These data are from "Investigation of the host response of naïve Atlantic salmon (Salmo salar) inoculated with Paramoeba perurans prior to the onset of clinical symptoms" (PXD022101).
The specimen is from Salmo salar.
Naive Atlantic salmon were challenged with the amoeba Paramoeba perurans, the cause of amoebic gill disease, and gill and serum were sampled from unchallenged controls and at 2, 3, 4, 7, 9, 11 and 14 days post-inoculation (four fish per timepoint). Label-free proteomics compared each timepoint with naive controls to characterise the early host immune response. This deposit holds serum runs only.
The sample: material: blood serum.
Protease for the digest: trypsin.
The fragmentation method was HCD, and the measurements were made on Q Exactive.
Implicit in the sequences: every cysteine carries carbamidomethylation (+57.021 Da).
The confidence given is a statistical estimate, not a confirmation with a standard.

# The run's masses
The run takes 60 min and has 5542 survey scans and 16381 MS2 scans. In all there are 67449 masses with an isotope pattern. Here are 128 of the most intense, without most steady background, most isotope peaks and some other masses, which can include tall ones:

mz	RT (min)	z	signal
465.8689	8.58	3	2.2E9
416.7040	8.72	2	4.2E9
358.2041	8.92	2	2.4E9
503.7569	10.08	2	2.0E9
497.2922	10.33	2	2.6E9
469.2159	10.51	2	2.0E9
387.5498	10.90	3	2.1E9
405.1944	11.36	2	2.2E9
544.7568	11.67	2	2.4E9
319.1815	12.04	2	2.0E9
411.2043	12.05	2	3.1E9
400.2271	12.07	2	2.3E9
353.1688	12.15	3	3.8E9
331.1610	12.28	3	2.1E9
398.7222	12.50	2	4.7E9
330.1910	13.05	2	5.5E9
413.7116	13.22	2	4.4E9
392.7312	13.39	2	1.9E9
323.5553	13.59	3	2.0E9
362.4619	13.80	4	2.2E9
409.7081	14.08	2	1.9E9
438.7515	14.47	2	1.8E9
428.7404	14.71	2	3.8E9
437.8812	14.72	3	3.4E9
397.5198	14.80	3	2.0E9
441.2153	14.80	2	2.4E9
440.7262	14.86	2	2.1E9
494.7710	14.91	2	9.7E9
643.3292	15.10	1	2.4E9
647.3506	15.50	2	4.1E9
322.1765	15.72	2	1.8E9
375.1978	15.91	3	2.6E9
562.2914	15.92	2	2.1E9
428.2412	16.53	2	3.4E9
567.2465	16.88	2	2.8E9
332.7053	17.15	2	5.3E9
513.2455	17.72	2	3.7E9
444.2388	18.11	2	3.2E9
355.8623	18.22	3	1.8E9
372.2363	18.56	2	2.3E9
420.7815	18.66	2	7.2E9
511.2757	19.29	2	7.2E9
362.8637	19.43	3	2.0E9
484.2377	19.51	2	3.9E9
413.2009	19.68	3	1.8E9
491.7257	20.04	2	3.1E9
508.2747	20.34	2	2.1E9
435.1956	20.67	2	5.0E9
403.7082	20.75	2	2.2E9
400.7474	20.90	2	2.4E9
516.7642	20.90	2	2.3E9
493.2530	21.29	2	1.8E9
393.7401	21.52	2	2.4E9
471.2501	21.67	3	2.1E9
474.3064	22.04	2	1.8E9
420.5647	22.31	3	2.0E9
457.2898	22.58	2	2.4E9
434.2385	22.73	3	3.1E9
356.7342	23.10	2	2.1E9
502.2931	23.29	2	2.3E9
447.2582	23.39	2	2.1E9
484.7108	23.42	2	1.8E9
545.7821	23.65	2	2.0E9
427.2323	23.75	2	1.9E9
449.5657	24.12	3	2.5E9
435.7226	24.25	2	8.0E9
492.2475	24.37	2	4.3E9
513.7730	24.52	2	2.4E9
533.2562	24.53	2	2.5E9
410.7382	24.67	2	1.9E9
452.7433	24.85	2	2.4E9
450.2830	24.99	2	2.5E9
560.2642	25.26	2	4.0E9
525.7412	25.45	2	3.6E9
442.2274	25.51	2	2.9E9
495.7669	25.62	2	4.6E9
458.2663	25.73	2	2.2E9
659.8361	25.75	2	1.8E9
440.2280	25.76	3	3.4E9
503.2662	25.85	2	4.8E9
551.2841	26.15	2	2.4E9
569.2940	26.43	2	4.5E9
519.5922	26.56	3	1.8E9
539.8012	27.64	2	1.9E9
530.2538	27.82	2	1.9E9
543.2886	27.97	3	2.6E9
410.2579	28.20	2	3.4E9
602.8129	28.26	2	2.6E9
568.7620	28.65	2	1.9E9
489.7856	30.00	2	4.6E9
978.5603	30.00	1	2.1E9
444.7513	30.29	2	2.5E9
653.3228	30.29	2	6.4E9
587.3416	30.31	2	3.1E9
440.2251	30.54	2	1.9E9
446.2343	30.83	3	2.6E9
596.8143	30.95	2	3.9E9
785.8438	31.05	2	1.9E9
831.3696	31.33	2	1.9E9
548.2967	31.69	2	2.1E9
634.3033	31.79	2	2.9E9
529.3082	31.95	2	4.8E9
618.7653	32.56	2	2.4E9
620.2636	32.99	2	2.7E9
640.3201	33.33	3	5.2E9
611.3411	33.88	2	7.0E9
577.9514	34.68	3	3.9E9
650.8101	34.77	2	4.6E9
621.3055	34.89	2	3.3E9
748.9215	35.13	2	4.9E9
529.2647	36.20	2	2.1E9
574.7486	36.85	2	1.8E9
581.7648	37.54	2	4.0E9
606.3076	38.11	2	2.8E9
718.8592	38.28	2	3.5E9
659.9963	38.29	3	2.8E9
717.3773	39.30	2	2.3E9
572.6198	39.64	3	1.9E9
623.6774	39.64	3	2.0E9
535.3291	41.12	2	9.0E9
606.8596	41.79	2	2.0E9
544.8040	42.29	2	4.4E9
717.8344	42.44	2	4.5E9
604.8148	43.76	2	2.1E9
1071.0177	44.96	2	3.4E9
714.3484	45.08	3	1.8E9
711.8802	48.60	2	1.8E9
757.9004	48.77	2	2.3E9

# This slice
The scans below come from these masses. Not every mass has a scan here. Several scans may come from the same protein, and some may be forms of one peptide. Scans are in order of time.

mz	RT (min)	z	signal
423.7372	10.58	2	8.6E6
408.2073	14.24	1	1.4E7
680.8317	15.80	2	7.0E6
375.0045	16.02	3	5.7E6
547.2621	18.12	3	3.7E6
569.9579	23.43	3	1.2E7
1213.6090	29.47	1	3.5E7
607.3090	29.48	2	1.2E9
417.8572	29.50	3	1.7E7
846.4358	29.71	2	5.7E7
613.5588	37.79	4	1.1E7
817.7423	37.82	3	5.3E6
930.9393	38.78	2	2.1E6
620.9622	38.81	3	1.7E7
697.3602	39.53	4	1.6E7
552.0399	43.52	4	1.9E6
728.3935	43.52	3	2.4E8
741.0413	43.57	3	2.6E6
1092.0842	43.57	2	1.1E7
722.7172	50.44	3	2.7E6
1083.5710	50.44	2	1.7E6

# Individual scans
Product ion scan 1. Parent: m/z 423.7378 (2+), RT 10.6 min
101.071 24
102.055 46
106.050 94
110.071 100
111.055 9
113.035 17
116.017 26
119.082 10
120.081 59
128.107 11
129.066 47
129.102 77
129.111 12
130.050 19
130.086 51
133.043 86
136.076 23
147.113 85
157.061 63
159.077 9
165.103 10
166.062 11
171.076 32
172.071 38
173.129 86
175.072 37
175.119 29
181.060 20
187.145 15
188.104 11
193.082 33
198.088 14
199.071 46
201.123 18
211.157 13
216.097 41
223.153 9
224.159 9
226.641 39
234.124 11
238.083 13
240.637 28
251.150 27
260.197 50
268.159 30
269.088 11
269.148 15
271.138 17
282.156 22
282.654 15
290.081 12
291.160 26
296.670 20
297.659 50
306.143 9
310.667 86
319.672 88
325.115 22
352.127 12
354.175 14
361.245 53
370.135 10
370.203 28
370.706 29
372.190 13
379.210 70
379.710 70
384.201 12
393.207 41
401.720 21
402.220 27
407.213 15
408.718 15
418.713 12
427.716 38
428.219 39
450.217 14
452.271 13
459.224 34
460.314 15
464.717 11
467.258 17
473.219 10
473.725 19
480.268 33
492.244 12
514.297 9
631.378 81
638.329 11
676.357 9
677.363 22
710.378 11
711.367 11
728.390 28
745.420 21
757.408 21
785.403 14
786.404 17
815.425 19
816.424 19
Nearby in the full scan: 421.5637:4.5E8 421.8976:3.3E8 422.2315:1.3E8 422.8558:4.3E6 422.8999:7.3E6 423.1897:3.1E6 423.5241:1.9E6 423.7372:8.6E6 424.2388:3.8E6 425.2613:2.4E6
Best hit: TNGNVTLK (0.99)
Source protein: Complement C1q-like protein 2 isoform X1 (LOC106599027, A0A1S3QZW3)
Interpreted peaks: 147.113 y1; 631.378 y6; 129.102 y1-H2O; 361.245 y3; 130.086 y1-NH3; 260.197 y2; 199.071 b2-NH3; 216.097 b2; 728.390 y7-NH3; 745.420 y7; 460.314 y4; 198.088 b2-H2O; 188.104 a2; 370.135 b4-NH3

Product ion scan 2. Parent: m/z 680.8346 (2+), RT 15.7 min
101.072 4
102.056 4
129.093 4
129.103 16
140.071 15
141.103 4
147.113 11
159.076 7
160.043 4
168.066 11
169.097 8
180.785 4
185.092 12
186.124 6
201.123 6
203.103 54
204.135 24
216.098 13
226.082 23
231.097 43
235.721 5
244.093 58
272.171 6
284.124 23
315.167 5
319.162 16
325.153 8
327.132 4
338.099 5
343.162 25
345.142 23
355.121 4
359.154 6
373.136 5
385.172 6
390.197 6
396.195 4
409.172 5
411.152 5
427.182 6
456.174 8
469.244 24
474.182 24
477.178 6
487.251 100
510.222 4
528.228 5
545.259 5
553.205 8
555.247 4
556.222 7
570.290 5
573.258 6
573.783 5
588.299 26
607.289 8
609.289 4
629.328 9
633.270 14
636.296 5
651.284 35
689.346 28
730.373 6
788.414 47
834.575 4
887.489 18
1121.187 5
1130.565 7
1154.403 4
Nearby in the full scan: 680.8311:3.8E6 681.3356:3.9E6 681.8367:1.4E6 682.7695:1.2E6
Best hit: TENEVVTTPADGK (0.99)
Source protein: Complement C1q-like protein 2 isoform X1 (LOC106599027, A0A1S3QZW3)
Interpreted peaks: 487.251 y5; 244.093 internal EN; 203.103 a2; 788.414 y8; 231.097 b2; 689.346 y7; 588.299 y6; 343.162 internal NEV; 469.244 y5-H2O; 474.182 b4; 204.135 y2; 345.142 b3; 284.124 internal PAD; 226.082 internal EN-H2O; 887.489 y9; 319.162 y3; 129.103 y1-H2O; 216.098 internal EN-CO; 147.113 y1; 456.174 b4-H2O; 169.097 internal PA; 325.153 internal NEV-H2O; 556.222 b5-NH3; 1130.565 y11; 385.172 internal TPAD; 390.197 y4; 201.123 internal VT; 573.258 b5; 186.124 y2-H2O; 570.290 y6-H2O; 373.136 internal ENE; 545.259 a5; 555.247 b5-H2O; 102.056 imm. E; 327.132 b3-H2O; 141.103 internal PA-CO

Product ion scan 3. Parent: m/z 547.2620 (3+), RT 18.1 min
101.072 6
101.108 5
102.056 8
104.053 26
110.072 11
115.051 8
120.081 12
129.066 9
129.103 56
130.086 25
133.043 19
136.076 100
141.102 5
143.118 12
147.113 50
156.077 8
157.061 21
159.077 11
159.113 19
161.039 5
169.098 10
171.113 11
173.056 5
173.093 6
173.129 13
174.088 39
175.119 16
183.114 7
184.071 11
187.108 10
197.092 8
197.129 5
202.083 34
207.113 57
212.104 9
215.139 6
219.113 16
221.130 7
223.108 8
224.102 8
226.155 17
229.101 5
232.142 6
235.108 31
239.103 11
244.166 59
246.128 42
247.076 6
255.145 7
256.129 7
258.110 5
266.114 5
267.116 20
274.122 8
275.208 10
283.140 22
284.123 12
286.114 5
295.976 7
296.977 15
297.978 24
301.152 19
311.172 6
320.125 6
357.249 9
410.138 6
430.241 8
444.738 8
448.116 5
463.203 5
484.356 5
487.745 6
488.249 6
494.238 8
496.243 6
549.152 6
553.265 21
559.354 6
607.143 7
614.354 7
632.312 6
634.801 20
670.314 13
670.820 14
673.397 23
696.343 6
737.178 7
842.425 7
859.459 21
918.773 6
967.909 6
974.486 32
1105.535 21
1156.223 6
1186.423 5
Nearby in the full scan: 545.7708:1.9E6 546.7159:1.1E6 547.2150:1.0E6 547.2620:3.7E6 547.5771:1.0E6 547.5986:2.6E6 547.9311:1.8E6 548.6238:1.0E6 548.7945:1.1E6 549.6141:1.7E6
Best hit: NSVAYMDGENGNLKK (0.99)
Source protein: Collagen alpha-2(I) chain isoform X1 (LOC106588939, A0A1S3Q205)
Interpreted peaks: 136.076 imm. Y; 129.103 y1-H2O; 147.113 y1; 174.088 a2; 202.083 b2; 974.486 y9; 104.053 imm. M; 130.086 y1-NH3; 673.397 y6; 283.140 b3-H2O; 1105.535 y10; 553.265 y10++; 859.459 y8; 634.801 y11++; 301.152 b3; 670.820 y12++ M+1; 670.314 y12++; 284.123 b3-NH3; 184.071 b2-H2O; 275.208 y2; 430.241 y8++; 102.056 imm. E; 842.425 y8-NH3; 410.138 internal YMD; 559.354 y5; 488.249 y9++ M+1; 487.745 y9++; 286.114 internal NGN; 101.108 imm. K

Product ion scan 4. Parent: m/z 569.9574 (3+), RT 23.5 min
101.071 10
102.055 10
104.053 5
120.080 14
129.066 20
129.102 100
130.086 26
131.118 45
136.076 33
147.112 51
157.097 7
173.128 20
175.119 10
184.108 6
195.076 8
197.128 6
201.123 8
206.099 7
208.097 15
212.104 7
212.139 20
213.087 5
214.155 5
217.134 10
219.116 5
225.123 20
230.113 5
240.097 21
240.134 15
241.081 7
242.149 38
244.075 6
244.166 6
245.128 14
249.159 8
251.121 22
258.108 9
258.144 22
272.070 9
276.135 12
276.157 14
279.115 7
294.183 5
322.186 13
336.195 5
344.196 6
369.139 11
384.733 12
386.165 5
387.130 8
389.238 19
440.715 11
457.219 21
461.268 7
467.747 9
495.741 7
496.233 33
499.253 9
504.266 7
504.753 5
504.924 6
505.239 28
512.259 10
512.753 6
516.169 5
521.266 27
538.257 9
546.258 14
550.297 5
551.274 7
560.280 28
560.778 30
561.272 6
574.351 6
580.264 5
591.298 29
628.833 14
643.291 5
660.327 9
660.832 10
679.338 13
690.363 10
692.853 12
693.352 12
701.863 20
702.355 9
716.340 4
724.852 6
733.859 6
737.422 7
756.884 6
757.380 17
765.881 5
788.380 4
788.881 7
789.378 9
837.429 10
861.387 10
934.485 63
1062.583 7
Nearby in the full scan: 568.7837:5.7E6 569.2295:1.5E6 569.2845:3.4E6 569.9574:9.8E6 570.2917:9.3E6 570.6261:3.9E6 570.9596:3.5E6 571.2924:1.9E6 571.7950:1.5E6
Best hit: IQEQM(ox)KPFVSDIEK (0.99)
Source protein: Type-4 ice-structuring protein LS-12 (AFP4, B5XDA4)
Interpreted peaks: 129.102 y1-H2O; 934.485 y8; 147.112 y1; 242.149 b2; 591.298 y5; 130.086 y1-NH3; 258.144 y2-H2O; 225.123 b2-NH3; 701.863 y12-CH4SO++; 389.238 y3; 120.080 imm. F; 546.258 internal PFVSD; 276.157 y2; 690.363 y6; 101.071 imm. Q; 660.832 y11-NH3++; 102.055 imm. E; 837.429 y7; 660.327 b11++; 467.747 y8++; 499.253 b4; 789.378 y13-NH3++; 504.266 y4; 788.881 y13-H2O++; 1062.583 y9; 724.852 y12-H2O++; 344.196 internal PFV; 733.859 y12++; 214.155 a2; 386.165 internal QEQ; 104.053 imm. M

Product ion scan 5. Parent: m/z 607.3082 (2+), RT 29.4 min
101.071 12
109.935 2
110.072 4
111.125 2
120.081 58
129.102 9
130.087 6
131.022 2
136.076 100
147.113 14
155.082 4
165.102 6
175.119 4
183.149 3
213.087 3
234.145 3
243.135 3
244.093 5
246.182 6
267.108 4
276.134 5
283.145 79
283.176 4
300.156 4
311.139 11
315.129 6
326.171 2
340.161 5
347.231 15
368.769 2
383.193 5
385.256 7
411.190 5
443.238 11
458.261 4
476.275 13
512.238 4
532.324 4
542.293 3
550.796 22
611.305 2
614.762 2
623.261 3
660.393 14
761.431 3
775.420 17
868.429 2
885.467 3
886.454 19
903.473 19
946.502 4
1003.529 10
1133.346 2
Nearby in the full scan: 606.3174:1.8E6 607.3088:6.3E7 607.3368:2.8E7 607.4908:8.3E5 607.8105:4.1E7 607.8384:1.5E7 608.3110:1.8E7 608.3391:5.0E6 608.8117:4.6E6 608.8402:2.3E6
Best hit: YFQDAIETVK (0.99)
Source protein: Type-4 ice-structuring protein LS-12 (AFP4, B5XDA4)
Interpreted peaks: 136.076 imm. Y; 283.145 a2; 120.081 imm. F; 886.454 y8-NH3; 903.473 y8; 775.420 y7; 347.231 y3; 660.393 y6; 147.113 y1; 476.275 y4; 101.071 imm. Q; 443.238 y8-H2O++; 311.139 b2; 129.102 y1-H2O; 130.087 y1-NH3; 315.129 internal QDA; 246.182 y2; 276.134 internal FQ; 244.093 internal QD; 300.156 internal DAI; 458.261 y4-H2O; 885.467 y8-H2O; 243.135 internal IE

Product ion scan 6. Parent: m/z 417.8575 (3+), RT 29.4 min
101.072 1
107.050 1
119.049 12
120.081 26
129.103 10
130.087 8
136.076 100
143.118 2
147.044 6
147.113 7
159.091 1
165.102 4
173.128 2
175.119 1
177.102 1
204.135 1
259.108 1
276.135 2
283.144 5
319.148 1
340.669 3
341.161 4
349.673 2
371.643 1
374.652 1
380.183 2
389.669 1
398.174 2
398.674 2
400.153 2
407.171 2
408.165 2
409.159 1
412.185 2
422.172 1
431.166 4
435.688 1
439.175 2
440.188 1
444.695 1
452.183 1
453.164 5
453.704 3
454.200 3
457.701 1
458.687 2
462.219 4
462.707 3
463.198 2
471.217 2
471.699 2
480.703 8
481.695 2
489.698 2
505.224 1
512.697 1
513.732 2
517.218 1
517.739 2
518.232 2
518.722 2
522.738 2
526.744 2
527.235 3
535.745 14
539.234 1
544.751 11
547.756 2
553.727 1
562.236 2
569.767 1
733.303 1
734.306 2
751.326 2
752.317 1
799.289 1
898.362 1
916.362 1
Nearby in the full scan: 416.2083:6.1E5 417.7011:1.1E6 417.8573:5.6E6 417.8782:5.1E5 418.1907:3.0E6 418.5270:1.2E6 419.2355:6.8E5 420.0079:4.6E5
Best hit: YFQDAIETVK plus a calcium ion in place of two protons (+37.947 Da), site not determined (0.25); something unlisted (0.75)
Source protein: Type-4 ice-structuring protein LS-12 (AFP4, B5XDA4), if the peptide is right
Interpreted peaks: 136.076 imm. Y; 120.081 imm. F; 535.745 y9-H2O++; 544.751 y9++; 129.103 y1-H2O; 130.087 y1-NH3; 147.113 y1; 453.164 internal AIE(ca)T; 283.144 a2; 341.161 y6-NH3++; 462.219 y8-H2O++; 340.669 y6-H2O++; 462.707 y8-NH3++; 349.673 y6++; 412.185 p-NH3+++; 276.135 internal FQ; 398.674 y7-NH3++; 471.217 y8++; 398.174 y7-H2O++; 422.172 b3-NH3; 101.072 imm. Q

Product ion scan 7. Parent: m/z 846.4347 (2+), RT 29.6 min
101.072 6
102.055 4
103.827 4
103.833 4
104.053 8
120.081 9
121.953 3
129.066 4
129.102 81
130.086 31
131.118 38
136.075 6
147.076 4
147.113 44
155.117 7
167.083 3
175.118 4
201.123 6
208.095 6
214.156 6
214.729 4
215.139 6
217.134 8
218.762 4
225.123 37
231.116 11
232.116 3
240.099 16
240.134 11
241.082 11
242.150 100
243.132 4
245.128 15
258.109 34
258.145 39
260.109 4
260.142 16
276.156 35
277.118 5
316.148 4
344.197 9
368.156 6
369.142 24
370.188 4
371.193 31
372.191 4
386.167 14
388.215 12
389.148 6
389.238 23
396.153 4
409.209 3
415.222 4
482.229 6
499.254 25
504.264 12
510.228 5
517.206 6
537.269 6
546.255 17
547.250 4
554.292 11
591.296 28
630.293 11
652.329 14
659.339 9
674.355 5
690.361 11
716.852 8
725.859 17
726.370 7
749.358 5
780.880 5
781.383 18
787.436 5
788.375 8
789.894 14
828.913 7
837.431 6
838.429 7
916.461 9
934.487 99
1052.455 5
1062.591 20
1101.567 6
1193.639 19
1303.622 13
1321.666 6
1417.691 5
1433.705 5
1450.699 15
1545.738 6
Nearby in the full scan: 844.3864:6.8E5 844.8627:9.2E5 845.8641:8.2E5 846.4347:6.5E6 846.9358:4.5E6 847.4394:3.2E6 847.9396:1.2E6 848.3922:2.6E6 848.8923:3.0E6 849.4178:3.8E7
Compared with scan 4, the neutral mass is about 16.00 Da lighter. Recurring here: that scan's y2, y3, y4, y5, y6, y7, y8 and y9. Shifted by that mass, divided by the ion's charge: scan 4's b11++ to 652.329, y12++ to 725.859.
Best hit: IQEQMKPFVSDIEK (0.99)
Source protein: Type-4 ice-structuring protein LS-12 (AFP4, B5XDA4)
Interpreted peaks: 242.150 b2; 934.487 y8; 129.102 y1-H2O; 147.113 y1; 258.145 y2-H2O; 225.123 b2-NH3; 276.156 y2; 258.109 internal QE; 130.086 y1-NH3; 371.193 b3; 591.296 y5; 499.254 b4; 389.238 y3; 1062.591 y9; 1193.639 y10; 781.383 y13-NH3++; 725.859 y12++; 546.255 internal PFVSD; 260.142 internal MK; 240.099 internal QE-H2O; 1450.699 y12; 245.128 internal PF; 789.894 y13++; 386.167 internal QEQ; 652.329 b11++; 1303.622 b11; 504.264 y4; 630.293 b5; 690.361 y6; 659.339 internal PFVSDI; 120.081 imm. F; 916.461 y8-H2O; 344.197 internal PFV; 104.053 imm. M; 716.852 y12-H2O++; 217.134 internal PF-CO; 838.429 b7-NH3; 215.139 internal IE-CO; 214.156 a2; 837.431 y7; 368.156 internal QEQ-H2O; 1545.738 b13; 101.072 imm. Q; 1101.567 b9; 1321.666 y11; 389.148 internal EQM; 482.229 b4-NH3; 517.206 internal QEQM; 1433.705 y12-NH3; 780.880 y13-H2O++; 243.132 internal IE; 102.055 imm. E; 316.148 internal SDI

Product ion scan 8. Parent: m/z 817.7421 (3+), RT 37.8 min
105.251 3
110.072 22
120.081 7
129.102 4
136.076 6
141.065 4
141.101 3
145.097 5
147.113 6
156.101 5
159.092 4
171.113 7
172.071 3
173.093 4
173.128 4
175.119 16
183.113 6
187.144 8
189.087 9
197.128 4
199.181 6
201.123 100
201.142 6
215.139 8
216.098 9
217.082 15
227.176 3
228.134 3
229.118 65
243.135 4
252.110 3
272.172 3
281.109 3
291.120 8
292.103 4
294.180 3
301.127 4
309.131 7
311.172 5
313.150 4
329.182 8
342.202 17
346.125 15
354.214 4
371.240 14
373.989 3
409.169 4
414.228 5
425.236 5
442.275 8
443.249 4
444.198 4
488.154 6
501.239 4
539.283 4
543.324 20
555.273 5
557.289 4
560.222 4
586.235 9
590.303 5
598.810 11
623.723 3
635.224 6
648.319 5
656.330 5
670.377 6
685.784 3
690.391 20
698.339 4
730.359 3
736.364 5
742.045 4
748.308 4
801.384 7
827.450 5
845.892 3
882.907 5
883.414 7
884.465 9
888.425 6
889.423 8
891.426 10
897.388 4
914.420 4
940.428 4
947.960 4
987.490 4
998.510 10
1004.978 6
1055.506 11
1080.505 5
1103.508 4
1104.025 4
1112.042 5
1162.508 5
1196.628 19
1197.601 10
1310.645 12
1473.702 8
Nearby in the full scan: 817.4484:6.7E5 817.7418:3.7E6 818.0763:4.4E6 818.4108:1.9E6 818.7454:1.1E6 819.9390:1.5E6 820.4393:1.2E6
Best hit: DILTNIGNHYNPTNGHFTAPVR (0.99)
Source protein: Complement C1q-like protein 2 isoform X1 (LOC106599027, A0A1S3QZW3)
Interpreted peaks: 201.123 a2; 229.118 b2; 110.072 imm. H; 690.391 y6; 543.324 y5; 1196.628 y11; 342.202 b3; 175.119 y1; 371.240 y3; 1310.645 y12; 598.810 y11++; 1055.506 y19++; 891.426 y16++; 998.510 y9; 884.465 y8; 216.098 internal TN; 442.275 y4; 215.139 internal LT; 329.182 internal LTN; 187.144 internal LT-CO; 1473.702 y13; 120.081 imm. F; 309.131 internal GNH; 171.113 internal IG; 883.414 y16-NH3++ M+1; 1004.978 y18++; 199.181 internal IL-CO; 136.076 imm. Y; 670.377 b6; 414.228 y7++; 311.172 internal LTN-H2O; 425.236 b4-H2O; 1112.042 y20++; 1080.505 b20-H2O++; 827.450 y7; 882.907 y16-NH3++; 590.303 y11-NH3++; 145.097 internal TA-CO; 947.960 y17++; 173.093 internal TA; 539.283 b5-H2O; 313.150 internal NPT; 354.214 y3-NH3; 557.289 b5; 443.249 b4; 197.128 internal PV; 301.127 internal HY; 252.110 internal NH; 227.176 internal IL; 172.071 internal GN; 228.134 internal NI

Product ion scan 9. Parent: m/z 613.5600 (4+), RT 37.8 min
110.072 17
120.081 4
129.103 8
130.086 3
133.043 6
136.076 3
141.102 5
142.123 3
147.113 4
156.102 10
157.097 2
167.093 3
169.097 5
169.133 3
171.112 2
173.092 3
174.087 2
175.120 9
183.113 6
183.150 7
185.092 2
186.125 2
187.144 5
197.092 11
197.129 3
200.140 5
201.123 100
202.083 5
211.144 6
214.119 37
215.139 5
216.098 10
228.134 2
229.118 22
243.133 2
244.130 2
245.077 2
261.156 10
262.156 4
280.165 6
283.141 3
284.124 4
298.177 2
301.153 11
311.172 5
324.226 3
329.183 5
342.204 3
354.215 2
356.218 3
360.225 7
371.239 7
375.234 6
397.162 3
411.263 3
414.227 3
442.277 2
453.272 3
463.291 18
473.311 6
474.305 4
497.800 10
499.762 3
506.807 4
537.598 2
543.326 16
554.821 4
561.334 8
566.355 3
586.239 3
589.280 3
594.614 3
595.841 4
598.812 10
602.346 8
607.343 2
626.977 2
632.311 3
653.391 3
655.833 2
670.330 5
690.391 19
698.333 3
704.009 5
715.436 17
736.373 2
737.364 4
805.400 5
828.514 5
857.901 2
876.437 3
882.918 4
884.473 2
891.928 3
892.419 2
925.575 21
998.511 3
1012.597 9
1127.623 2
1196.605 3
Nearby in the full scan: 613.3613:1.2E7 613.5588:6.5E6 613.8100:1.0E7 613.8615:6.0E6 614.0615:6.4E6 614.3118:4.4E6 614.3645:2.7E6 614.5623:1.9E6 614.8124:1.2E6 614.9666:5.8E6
Same neutral mass as scan 8, at another charge and at about the same time. The peaks in common include that scan's y4, y5, y6, y7++, y8, y9, y11 and y11++.
Best hit: DILTNIGNHYNPTNGHFTAPVR (0.99)
Source protein: Complement C1q-like protein 2 isoform X1 (LOC106599027, A0A1S3QZW3)
Interpreted peaks: 201.123 a2; 229.118 b2; 690.391 y6; 110.072 imm. H; 543.326 y5; 598.812 y11++; 175.120 y1; 371.239 y3; 670.330 y18+++; 311.172 internal LTN-H2O; 704.009 y19+++; 329.183 internal LTN; 737.364 y13++; 882.918 y16-NH3++; 120.081 imm. F; 998.511 y9; 136.076 imm. Y; 414.227 y7++; 1196.605 y11; 594.614 y16+++; 499.762 y9++; 632.311 y17+++; 342.204 b3; 655.833 y12++; 884.473 y8; 442.277 y4; 186.125 y3++; 354.215 y3-NH3; 537.598 y14+++
Further peaks fit a co-eluting peptide: VNSPILEIVNK [z=2] - 147.113 y1; 214.119 b2; 261.156 y2; 360.225 y3; 473.311 y4; 602.346 y5; 715.436 y6; 828.514 y7; 925.575 y8; 1012.597 y9

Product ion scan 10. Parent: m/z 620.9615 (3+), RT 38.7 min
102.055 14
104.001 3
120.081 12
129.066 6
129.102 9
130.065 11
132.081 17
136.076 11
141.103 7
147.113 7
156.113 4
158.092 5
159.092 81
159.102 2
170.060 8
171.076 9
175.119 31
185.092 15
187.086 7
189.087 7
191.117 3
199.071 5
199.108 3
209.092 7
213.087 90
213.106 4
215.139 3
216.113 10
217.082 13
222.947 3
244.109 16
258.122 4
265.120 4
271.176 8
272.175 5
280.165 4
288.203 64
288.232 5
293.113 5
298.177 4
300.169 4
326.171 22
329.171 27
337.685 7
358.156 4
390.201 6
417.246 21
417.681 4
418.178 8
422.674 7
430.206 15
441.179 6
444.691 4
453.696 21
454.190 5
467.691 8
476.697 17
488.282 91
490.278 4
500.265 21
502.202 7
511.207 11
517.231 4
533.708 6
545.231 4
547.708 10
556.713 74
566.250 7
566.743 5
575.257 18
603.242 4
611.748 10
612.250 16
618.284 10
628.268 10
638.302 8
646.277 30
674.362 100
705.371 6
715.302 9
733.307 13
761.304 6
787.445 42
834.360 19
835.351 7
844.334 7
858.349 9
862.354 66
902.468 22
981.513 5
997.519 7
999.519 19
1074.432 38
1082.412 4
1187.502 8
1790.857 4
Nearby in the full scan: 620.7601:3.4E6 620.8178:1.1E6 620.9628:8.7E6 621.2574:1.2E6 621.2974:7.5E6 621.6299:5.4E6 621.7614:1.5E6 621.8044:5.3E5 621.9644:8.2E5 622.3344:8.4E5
Best hit: TDGRTDSEPDLWAELR (0.99)
Source protein: Complement C1q-like protein 2 isoform X1 (LOC106599027, A0A1S3QZW3)
Interpreted peaks: 674.362 y5; 488.282 y4; 213.087 internal PD; 159.092 imm. W; 862.354 b8; 288.203 y2; 787.445 y6; 1074.432 b10; 175.119 y1; 646.277 b6; 329.171 y5-NH3++; 326.171 internal PDL; 902.468 y7; 417.246 y3; 500.265 y8++; 999.519 y8; 834.360 a8; 185.092 internal PD-CO; 430.206 b4; 102.055 imm. E; 217.082 b2; 733.307 b7; 628.268 b6-H2O; 618.284 a6; 715.302 b7-H2O; 271.176 y2-NH3; 422.674 b8-H2O++; 189.087 a2; 337.685 y5++; 844.334 b8-H2O; 981.513 y8-H2O; 199.071 b2-H2O; 272.175 internal LW-CO; 158.092 y1-NH3; 258.122 internal WA; 300.169 internal LW; 358.156 b7-H2O++

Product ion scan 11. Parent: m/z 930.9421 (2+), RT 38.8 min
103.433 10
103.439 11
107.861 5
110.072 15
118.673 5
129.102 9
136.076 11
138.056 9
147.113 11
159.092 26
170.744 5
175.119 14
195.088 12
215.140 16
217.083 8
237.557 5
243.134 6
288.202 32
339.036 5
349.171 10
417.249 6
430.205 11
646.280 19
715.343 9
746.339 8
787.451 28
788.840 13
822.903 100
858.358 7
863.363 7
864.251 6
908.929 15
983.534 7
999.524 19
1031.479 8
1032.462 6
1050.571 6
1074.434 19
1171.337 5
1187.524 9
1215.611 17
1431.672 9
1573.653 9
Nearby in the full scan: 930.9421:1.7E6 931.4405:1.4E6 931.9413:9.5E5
The same neutral mass as scan 10, in a different charge state and at about the same time. The peaks in common include that scan's b4, b6, b10, y1, y2, y3, y6 and y8.
Best hit: TDGRTDSEPDLWAELR (0.99)
Source protein: Complement C1q-like protein 2 isoform X1 (LOC106599027, A0A1S3QZW3)
Interpreted peaks: 822.903 y14++; 288.202 y2; 787.451 y6; 159.092 imm. W; 1074.434 b10; 646.280 b6; 999.524 y8; 1215.611 y10; 215.140 internal EL-CO; 175.119 y1; 430.205 b4; 1431.672 y12; 1187.524 b11; 1573.653 b14; 217.083 b2; 417.249 y3; 243.134 internal EL

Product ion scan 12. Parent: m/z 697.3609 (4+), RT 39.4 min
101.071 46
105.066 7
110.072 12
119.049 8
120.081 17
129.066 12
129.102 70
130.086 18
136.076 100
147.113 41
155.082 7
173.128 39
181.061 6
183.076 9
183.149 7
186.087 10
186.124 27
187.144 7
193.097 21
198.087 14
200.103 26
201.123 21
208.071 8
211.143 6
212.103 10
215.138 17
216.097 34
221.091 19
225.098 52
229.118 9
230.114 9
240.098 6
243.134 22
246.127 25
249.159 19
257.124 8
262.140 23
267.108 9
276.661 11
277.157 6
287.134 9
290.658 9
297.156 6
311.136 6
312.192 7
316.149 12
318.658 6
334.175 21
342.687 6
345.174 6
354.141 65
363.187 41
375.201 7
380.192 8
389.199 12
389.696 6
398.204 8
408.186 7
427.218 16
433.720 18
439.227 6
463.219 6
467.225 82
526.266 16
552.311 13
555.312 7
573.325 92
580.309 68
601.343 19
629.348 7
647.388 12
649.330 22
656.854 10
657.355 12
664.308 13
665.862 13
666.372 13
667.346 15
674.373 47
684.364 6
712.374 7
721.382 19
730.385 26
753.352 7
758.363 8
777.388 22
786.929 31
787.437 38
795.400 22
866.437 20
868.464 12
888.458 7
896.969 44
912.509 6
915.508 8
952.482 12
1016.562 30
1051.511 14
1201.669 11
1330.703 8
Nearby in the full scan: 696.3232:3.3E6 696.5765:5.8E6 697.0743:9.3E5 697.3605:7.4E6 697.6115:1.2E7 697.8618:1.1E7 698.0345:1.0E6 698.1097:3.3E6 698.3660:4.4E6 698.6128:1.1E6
Best hit: SHELISQAQGYLEEGKTQITPLTDK (0.99)
Source protein: Type-4 ice-structuring protein LS-12 (AFP4, B5XDA4)
Interpreted peaks: 136.076 imm. Y; 573.325 y5; 467.225 b4; 129.102 y1-H2O; 580.309 b5; 354.141 b3; 225.098 b2; 674.373 y6; 101.071 imm. Q; 896.969 y16++; 147.113 y1; 363.187 y3; 173.128 internal IS-CO; 787.437 y14++ M+1; 216.097 internal SQ; 786.929 y14++; 1016.562 y9; 186.124 internal GK; 730.385 y13++; 200.103 internal QA; 262.140 y2; 795.400 b7; 649.330 b6-H2O; 243.134 internal EL; 777.388 b7-H2O; 193.097 internal GY-CO; 334.175 b6++; 201.123 internal IS; 866.437 b8; 221.091 internal GY; 601.343 y11++; 721.382 y13-H2O++; 249.159 internal YL-CO; 130.086 y1-NH3; 433.720 b8++; 215.138 internal IT; 427.218 internal PLTD; 526.266 b10++; 667.346 b6; 198.087 internal SQ-H2O; 1051.511 b10; 552.311 a5; 665.862 y12++; 389.199 b7-H2O++; 657.355 y12-H2O++ M+1; 868.464 y15++; 952.482 y17-NH3++; 110.072 imm. H; 1201.669 y11; 656.854 y12-H2O++; 212.103 internal TQ-H2O; 186.087 internal QG; 267.108 internal HE; 230.114 internal TQ; 290.658 b5++; 287.134 internal SQA; 915.508 y8; 257.124 internal AQG; 380.192 internal HEL; 398.204 b7++; 312.192 internal ITP; 555.312 y5-H2O; 888.458 y16-NH3++; 183.149 internal PL-CO; 187.144 internal IT-CO; 463.219 internal GYLE; 439.227 a4; 277.157 internal YL; 211.143 internal PL; 345.174 y3-H2O

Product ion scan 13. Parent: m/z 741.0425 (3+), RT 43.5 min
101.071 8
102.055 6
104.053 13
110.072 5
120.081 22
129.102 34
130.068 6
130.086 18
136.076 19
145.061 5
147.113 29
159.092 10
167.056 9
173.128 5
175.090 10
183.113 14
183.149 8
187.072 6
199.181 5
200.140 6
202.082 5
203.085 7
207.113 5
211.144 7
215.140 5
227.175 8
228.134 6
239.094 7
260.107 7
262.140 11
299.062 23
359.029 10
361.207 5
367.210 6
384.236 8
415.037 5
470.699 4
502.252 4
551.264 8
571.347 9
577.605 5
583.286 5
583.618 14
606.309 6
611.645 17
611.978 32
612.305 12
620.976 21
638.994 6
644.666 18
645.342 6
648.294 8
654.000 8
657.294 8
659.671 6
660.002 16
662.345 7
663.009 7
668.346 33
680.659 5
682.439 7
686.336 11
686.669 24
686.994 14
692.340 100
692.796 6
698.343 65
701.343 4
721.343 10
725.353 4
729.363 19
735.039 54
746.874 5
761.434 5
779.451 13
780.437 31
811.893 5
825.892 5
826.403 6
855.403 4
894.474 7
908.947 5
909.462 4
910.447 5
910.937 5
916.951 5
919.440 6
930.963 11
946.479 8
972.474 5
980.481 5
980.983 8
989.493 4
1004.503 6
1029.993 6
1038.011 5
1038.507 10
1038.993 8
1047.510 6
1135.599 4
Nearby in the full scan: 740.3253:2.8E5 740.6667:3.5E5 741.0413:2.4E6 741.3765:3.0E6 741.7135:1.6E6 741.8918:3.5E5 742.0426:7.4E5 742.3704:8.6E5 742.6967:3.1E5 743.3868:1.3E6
Best hit: unassigned

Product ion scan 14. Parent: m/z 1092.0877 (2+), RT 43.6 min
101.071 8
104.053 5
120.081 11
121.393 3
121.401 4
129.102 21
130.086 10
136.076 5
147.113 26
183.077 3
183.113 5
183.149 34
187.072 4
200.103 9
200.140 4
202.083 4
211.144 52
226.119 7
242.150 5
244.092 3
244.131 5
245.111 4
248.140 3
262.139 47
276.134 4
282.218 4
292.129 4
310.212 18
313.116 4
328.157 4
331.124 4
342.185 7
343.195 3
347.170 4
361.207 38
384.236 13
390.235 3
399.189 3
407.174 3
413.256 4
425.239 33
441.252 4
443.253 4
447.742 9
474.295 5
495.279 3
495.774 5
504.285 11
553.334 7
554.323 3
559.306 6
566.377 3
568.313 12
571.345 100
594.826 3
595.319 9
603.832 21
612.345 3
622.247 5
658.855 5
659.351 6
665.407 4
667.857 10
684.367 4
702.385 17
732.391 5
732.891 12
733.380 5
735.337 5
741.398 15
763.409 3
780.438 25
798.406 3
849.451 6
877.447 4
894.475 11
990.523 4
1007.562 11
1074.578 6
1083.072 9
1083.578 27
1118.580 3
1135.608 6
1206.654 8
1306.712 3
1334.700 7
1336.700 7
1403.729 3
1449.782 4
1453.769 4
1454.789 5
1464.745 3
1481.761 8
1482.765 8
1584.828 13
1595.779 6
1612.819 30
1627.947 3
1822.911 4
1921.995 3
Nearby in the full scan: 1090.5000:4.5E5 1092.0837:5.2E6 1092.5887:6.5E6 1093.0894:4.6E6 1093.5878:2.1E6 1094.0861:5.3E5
Best hit: QVRPIADNLQAQFMPLVDK (0.99)
Source protein: Type-4 ice-structuring protein LS-12 (AFP4, B5XDA4)
Interpreted peaks: 571.345 y5; 211.144 internal PI; 262.139 y2; 361.207 y3; 183.149 internal PI-CO; 425.239 internal PLVD; 1612.819 b14; 1083.578 p-NH3++; 147.113 y1; 780.438 b7; 129.102 y1-H2O; 603.832 b11++; 310.212 internal PLV; 702.385 y6; 741.398 b13++; 1584.828 a14; 384.236 b3; 568.313 b10++; 732.891 b13-NH3++; 504.285 b9++; 894.475 b8; 120.081 imm. F; 1007.562 b9; 130.086 y1-NH3; 667.857 b12++; 200.103 internal QA; 1083.072 p-H2O++; 595.319 b11-NH3++; 101.071 a1; 1206.654 b11; 553.334 y5-H2O; 1334.700 b12; 342.185 internal MPL; 1135.608 b10; 849.451 y7; 1595.779 b14-NH3; 559.306 b10-H2O++; 659.351 b12-NH3++; 242.150 internal LQ; 474.295 y4; 732.391 b13-H2O++; 244.131 y2-H2O; 495.774 b9-NH3++; 658.855 b12-H2O++; 104.053 imm. M; 877.447 b8-NH3; 347.170 internal AQF; 187.072 internal AD; 276.134 internal QF; 200.140 a2; 684.367 y6-H2O; 665.407 b6; 245.111 y2-NH3; 990.523 b9-NH3; 441.252 internal MPLV; 798.406 b14-NH3++; 554.323 y5-NH3; 1306.712 a12; 1464.745 b13-NH3; 1403.729 y12; 495.279 b9-H2O++; 594.826 b11-H2O++; 343.195 y3-H2O; 407.174 internal QFM; 248.140 internal QF-CO; 1118.580 b10-NH3; 763.409 b7-NH3
Further peaks fit a co-eluting peptide: SGGEYQLIYVLNQDTIKDK [z=2] - 202.083 b3; 331.124 b4; 390.235 y3; 622.247 b6; 1074.578 y9; 1336.700 y11; 1449.782 y12

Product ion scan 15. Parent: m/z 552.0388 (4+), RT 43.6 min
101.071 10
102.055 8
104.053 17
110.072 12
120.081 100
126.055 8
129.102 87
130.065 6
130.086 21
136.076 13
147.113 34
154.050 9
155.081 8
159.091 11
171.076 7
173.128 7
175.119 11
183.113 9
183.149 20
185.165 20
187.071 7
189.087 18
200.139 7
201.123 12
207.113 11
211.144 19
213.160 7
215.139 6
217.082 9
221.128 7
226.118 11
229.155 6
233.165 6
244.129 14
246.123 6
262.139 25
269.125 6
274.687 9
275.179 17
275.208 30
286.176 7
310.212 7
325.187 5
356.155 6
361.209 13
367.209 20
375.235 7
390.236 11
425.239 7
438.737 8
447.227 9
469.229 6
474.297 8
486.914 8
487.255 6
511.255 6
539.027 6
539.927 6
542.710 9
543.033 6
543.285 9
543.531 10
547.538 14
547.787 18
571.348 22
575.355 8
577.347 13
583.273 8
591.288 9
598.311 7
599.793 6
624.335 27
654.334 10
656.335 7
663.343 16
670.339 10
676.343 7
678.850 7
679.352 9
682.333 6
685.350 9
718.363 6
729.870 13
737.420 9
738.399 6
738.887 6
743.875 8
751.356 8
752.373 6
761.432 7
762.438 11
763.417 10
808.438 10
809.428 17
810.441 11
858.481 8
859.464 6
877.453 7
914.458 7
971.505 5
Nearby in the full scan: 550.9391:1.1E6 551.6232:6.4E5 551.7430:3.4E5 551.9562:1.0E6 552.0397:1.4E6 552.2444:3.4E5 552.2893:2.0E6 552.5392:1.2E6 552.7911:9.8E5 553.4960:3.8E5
Best hit: not identified

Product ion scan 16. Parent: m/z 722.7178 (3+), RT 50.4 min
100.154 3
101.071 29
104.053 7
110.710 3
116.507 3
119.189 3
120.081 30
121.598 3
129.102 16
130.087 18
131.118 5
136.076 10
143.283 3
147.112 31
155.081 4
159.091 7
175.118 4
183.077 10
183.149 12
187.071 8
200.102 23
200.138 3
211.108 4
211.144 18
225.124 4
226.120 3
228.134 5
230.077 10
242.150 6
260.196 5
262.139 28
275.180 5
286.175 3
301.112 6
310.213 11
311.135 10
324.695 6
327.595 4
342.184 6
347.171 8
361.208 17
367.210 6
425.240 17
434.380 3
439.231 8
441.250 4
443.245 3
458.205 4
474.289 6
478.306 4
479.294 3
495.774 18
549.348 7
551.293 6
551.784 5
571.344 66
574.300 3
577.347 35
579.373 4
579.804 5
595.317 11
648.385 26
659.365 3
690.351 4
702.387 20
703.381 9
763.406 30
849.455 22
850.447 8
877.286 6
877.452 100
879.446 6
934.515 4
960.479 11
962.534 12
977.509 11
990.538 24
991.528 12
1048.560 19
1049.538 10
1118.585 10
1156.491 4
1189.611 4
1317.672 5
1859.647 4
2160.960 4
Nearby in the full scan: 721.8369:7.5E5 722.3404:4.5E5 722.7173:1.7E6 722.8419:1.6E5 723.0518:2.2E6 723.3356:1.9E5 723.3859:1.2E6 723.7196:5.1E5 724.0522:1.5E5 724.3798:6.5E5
Relative to scan 14, this peptide measures about 17.03 Da lighter. Recurring here: scan 14's y1, y2, y3, y4, y5, y6 and y7. Shifted by that mass: scan 14's b3 to 367.210, b6 to 648.385, b7 to 763.406, b8 to 877.452, b9 to 990.538.
Best hit: (pyro)-QVRPIADNLQAQFMPLVDK (0.99)
Source protein: Type-4 ice-structuring protein LS-12 (AFP4, B5XDA4)
Interpreted peaks: 877.452 b8; 571.344 y5; 577.347 b5; 147.112 y1; 120.081 imm. F; 763.406 b7; 101.071 imm. Q; 262.139 y2; 648.385 b6; 990.538 b9; 200.102 internal QA; 849.455 y7; 702.387 y6; 1048.560 y9; 211.144 internal PI; 130.087 y1-NH3; 495.774 b9++; 361.208 y3; 425.240 internal PLVD; 129.102 y1-H2O; 962.534 a9; 183.149 internal PI-CO; 595.317 b11++; 960.479 y8-NH3; 310.213 internal PLV; 977.509 y8; 230.077 internal DN; 1118.585 b10; 347.171 internal AQF; 187.071 internal AD; 439.231 b8++; 104.053 imm. M; 549.348 a5; 324.695 b6++; 301.112 internal ADN; 474.289 y4; 551.293 b10-NH3++; 242.150 internal LQ; 367.210 b3; 342.184 internal MPL; 579.804 y10-H2O++; 228.134 internal NL; 1317.672 b12; 1189.611 b11; 441.250 internal MPLV; 211.108 b2; 286.175 y5++; 200.138 internal NL-CO

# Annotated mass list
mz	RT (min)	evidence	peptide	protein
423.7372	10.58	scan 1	TNGNVTLK	Complement C1q-like protein 2 isoform X1 (A0A1S3QZW3)
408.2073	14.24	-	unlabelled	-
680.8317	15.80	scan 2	TENEVVTTPADGK	Complement C1q-like protein 2 isoform X1 (A0A1S3QZW3)
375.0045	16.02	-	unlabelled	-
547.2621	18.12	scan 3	NSVAYMDGENGNLKK	Collagen alpha-2(I) chain isoform X1 (A0A1S3Q205)
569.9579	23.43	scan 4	IQEQM(ox)KPFVSDIEK	AFP4
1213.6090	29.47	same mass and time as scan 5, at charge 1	YFQDAIETVK	AFP4
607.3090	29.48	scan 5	YFQDAIETVK	AFP4
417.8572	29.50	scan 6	YFQDAIETVK and a calcium ion in place of two protons (+37.947 Da), position not fixed by the fragments (only a guess)	AFP4, if the peptide is right
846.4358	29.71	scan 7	IQEQMKPFVSDIEK	AFP4
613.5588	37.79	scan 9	DILTNIGNHYNPTNGHFTAPVR	Complement C1q-like protein 2 isoform X1 (A0A1S3QZW3)
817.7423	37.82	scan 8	DILTNIGNHYNPTNGHFTAPVR	Complement C1q-like protein 2 isoform X1 (A0A1S3QZW3)
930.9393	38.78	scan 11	TDGRTDSEPDLWAELR	Complement C1q-like protein 2 isoform X1 (A0A1S3QZW3)
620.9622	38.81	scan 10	TDGRTDSEPDLWAELR	Complement C1q-like protein 2 isoform X1 (A0A1S3QZW3)
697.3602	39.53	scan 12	SHELISQAQGYLEEGKTQITPLTDK	AFP4
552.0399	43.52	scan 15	unlabelled	-
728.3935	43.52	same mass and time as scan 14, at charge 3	QVRPIADNLQAQFMPLVDK	AFP4
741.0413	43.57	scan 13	unlabelled	-
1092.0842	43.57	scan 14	QVRPIADNLQAQFMPLVDK	AFP4
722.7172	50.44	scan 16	(pyro)-QVRPIADNLQAQFMPLVDK	AFP4
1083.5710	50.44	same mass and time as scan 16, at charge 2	(pyro)-QVRPIADNLQAQFMPLVDK	AFP4

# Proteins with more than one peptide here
- Scans 1, 2, 8, 9, 10 and 11: 4 peptides of Complement C1q-like protein 2 isoform X1 (LOC106599027, A0A1S3QZW3). These scans cover residues 39-67, 147-168 and 193-200 of its 255 residues.
- Scans 4, 5, 7, 12, 14 and 16: 4 peptides of Type-4 ice-structuring protein LS-12 (AFP4, B5XDA4). These scans cover residues 37-71 and 79-111 of its 145 residues. Scan 6 may belong here too.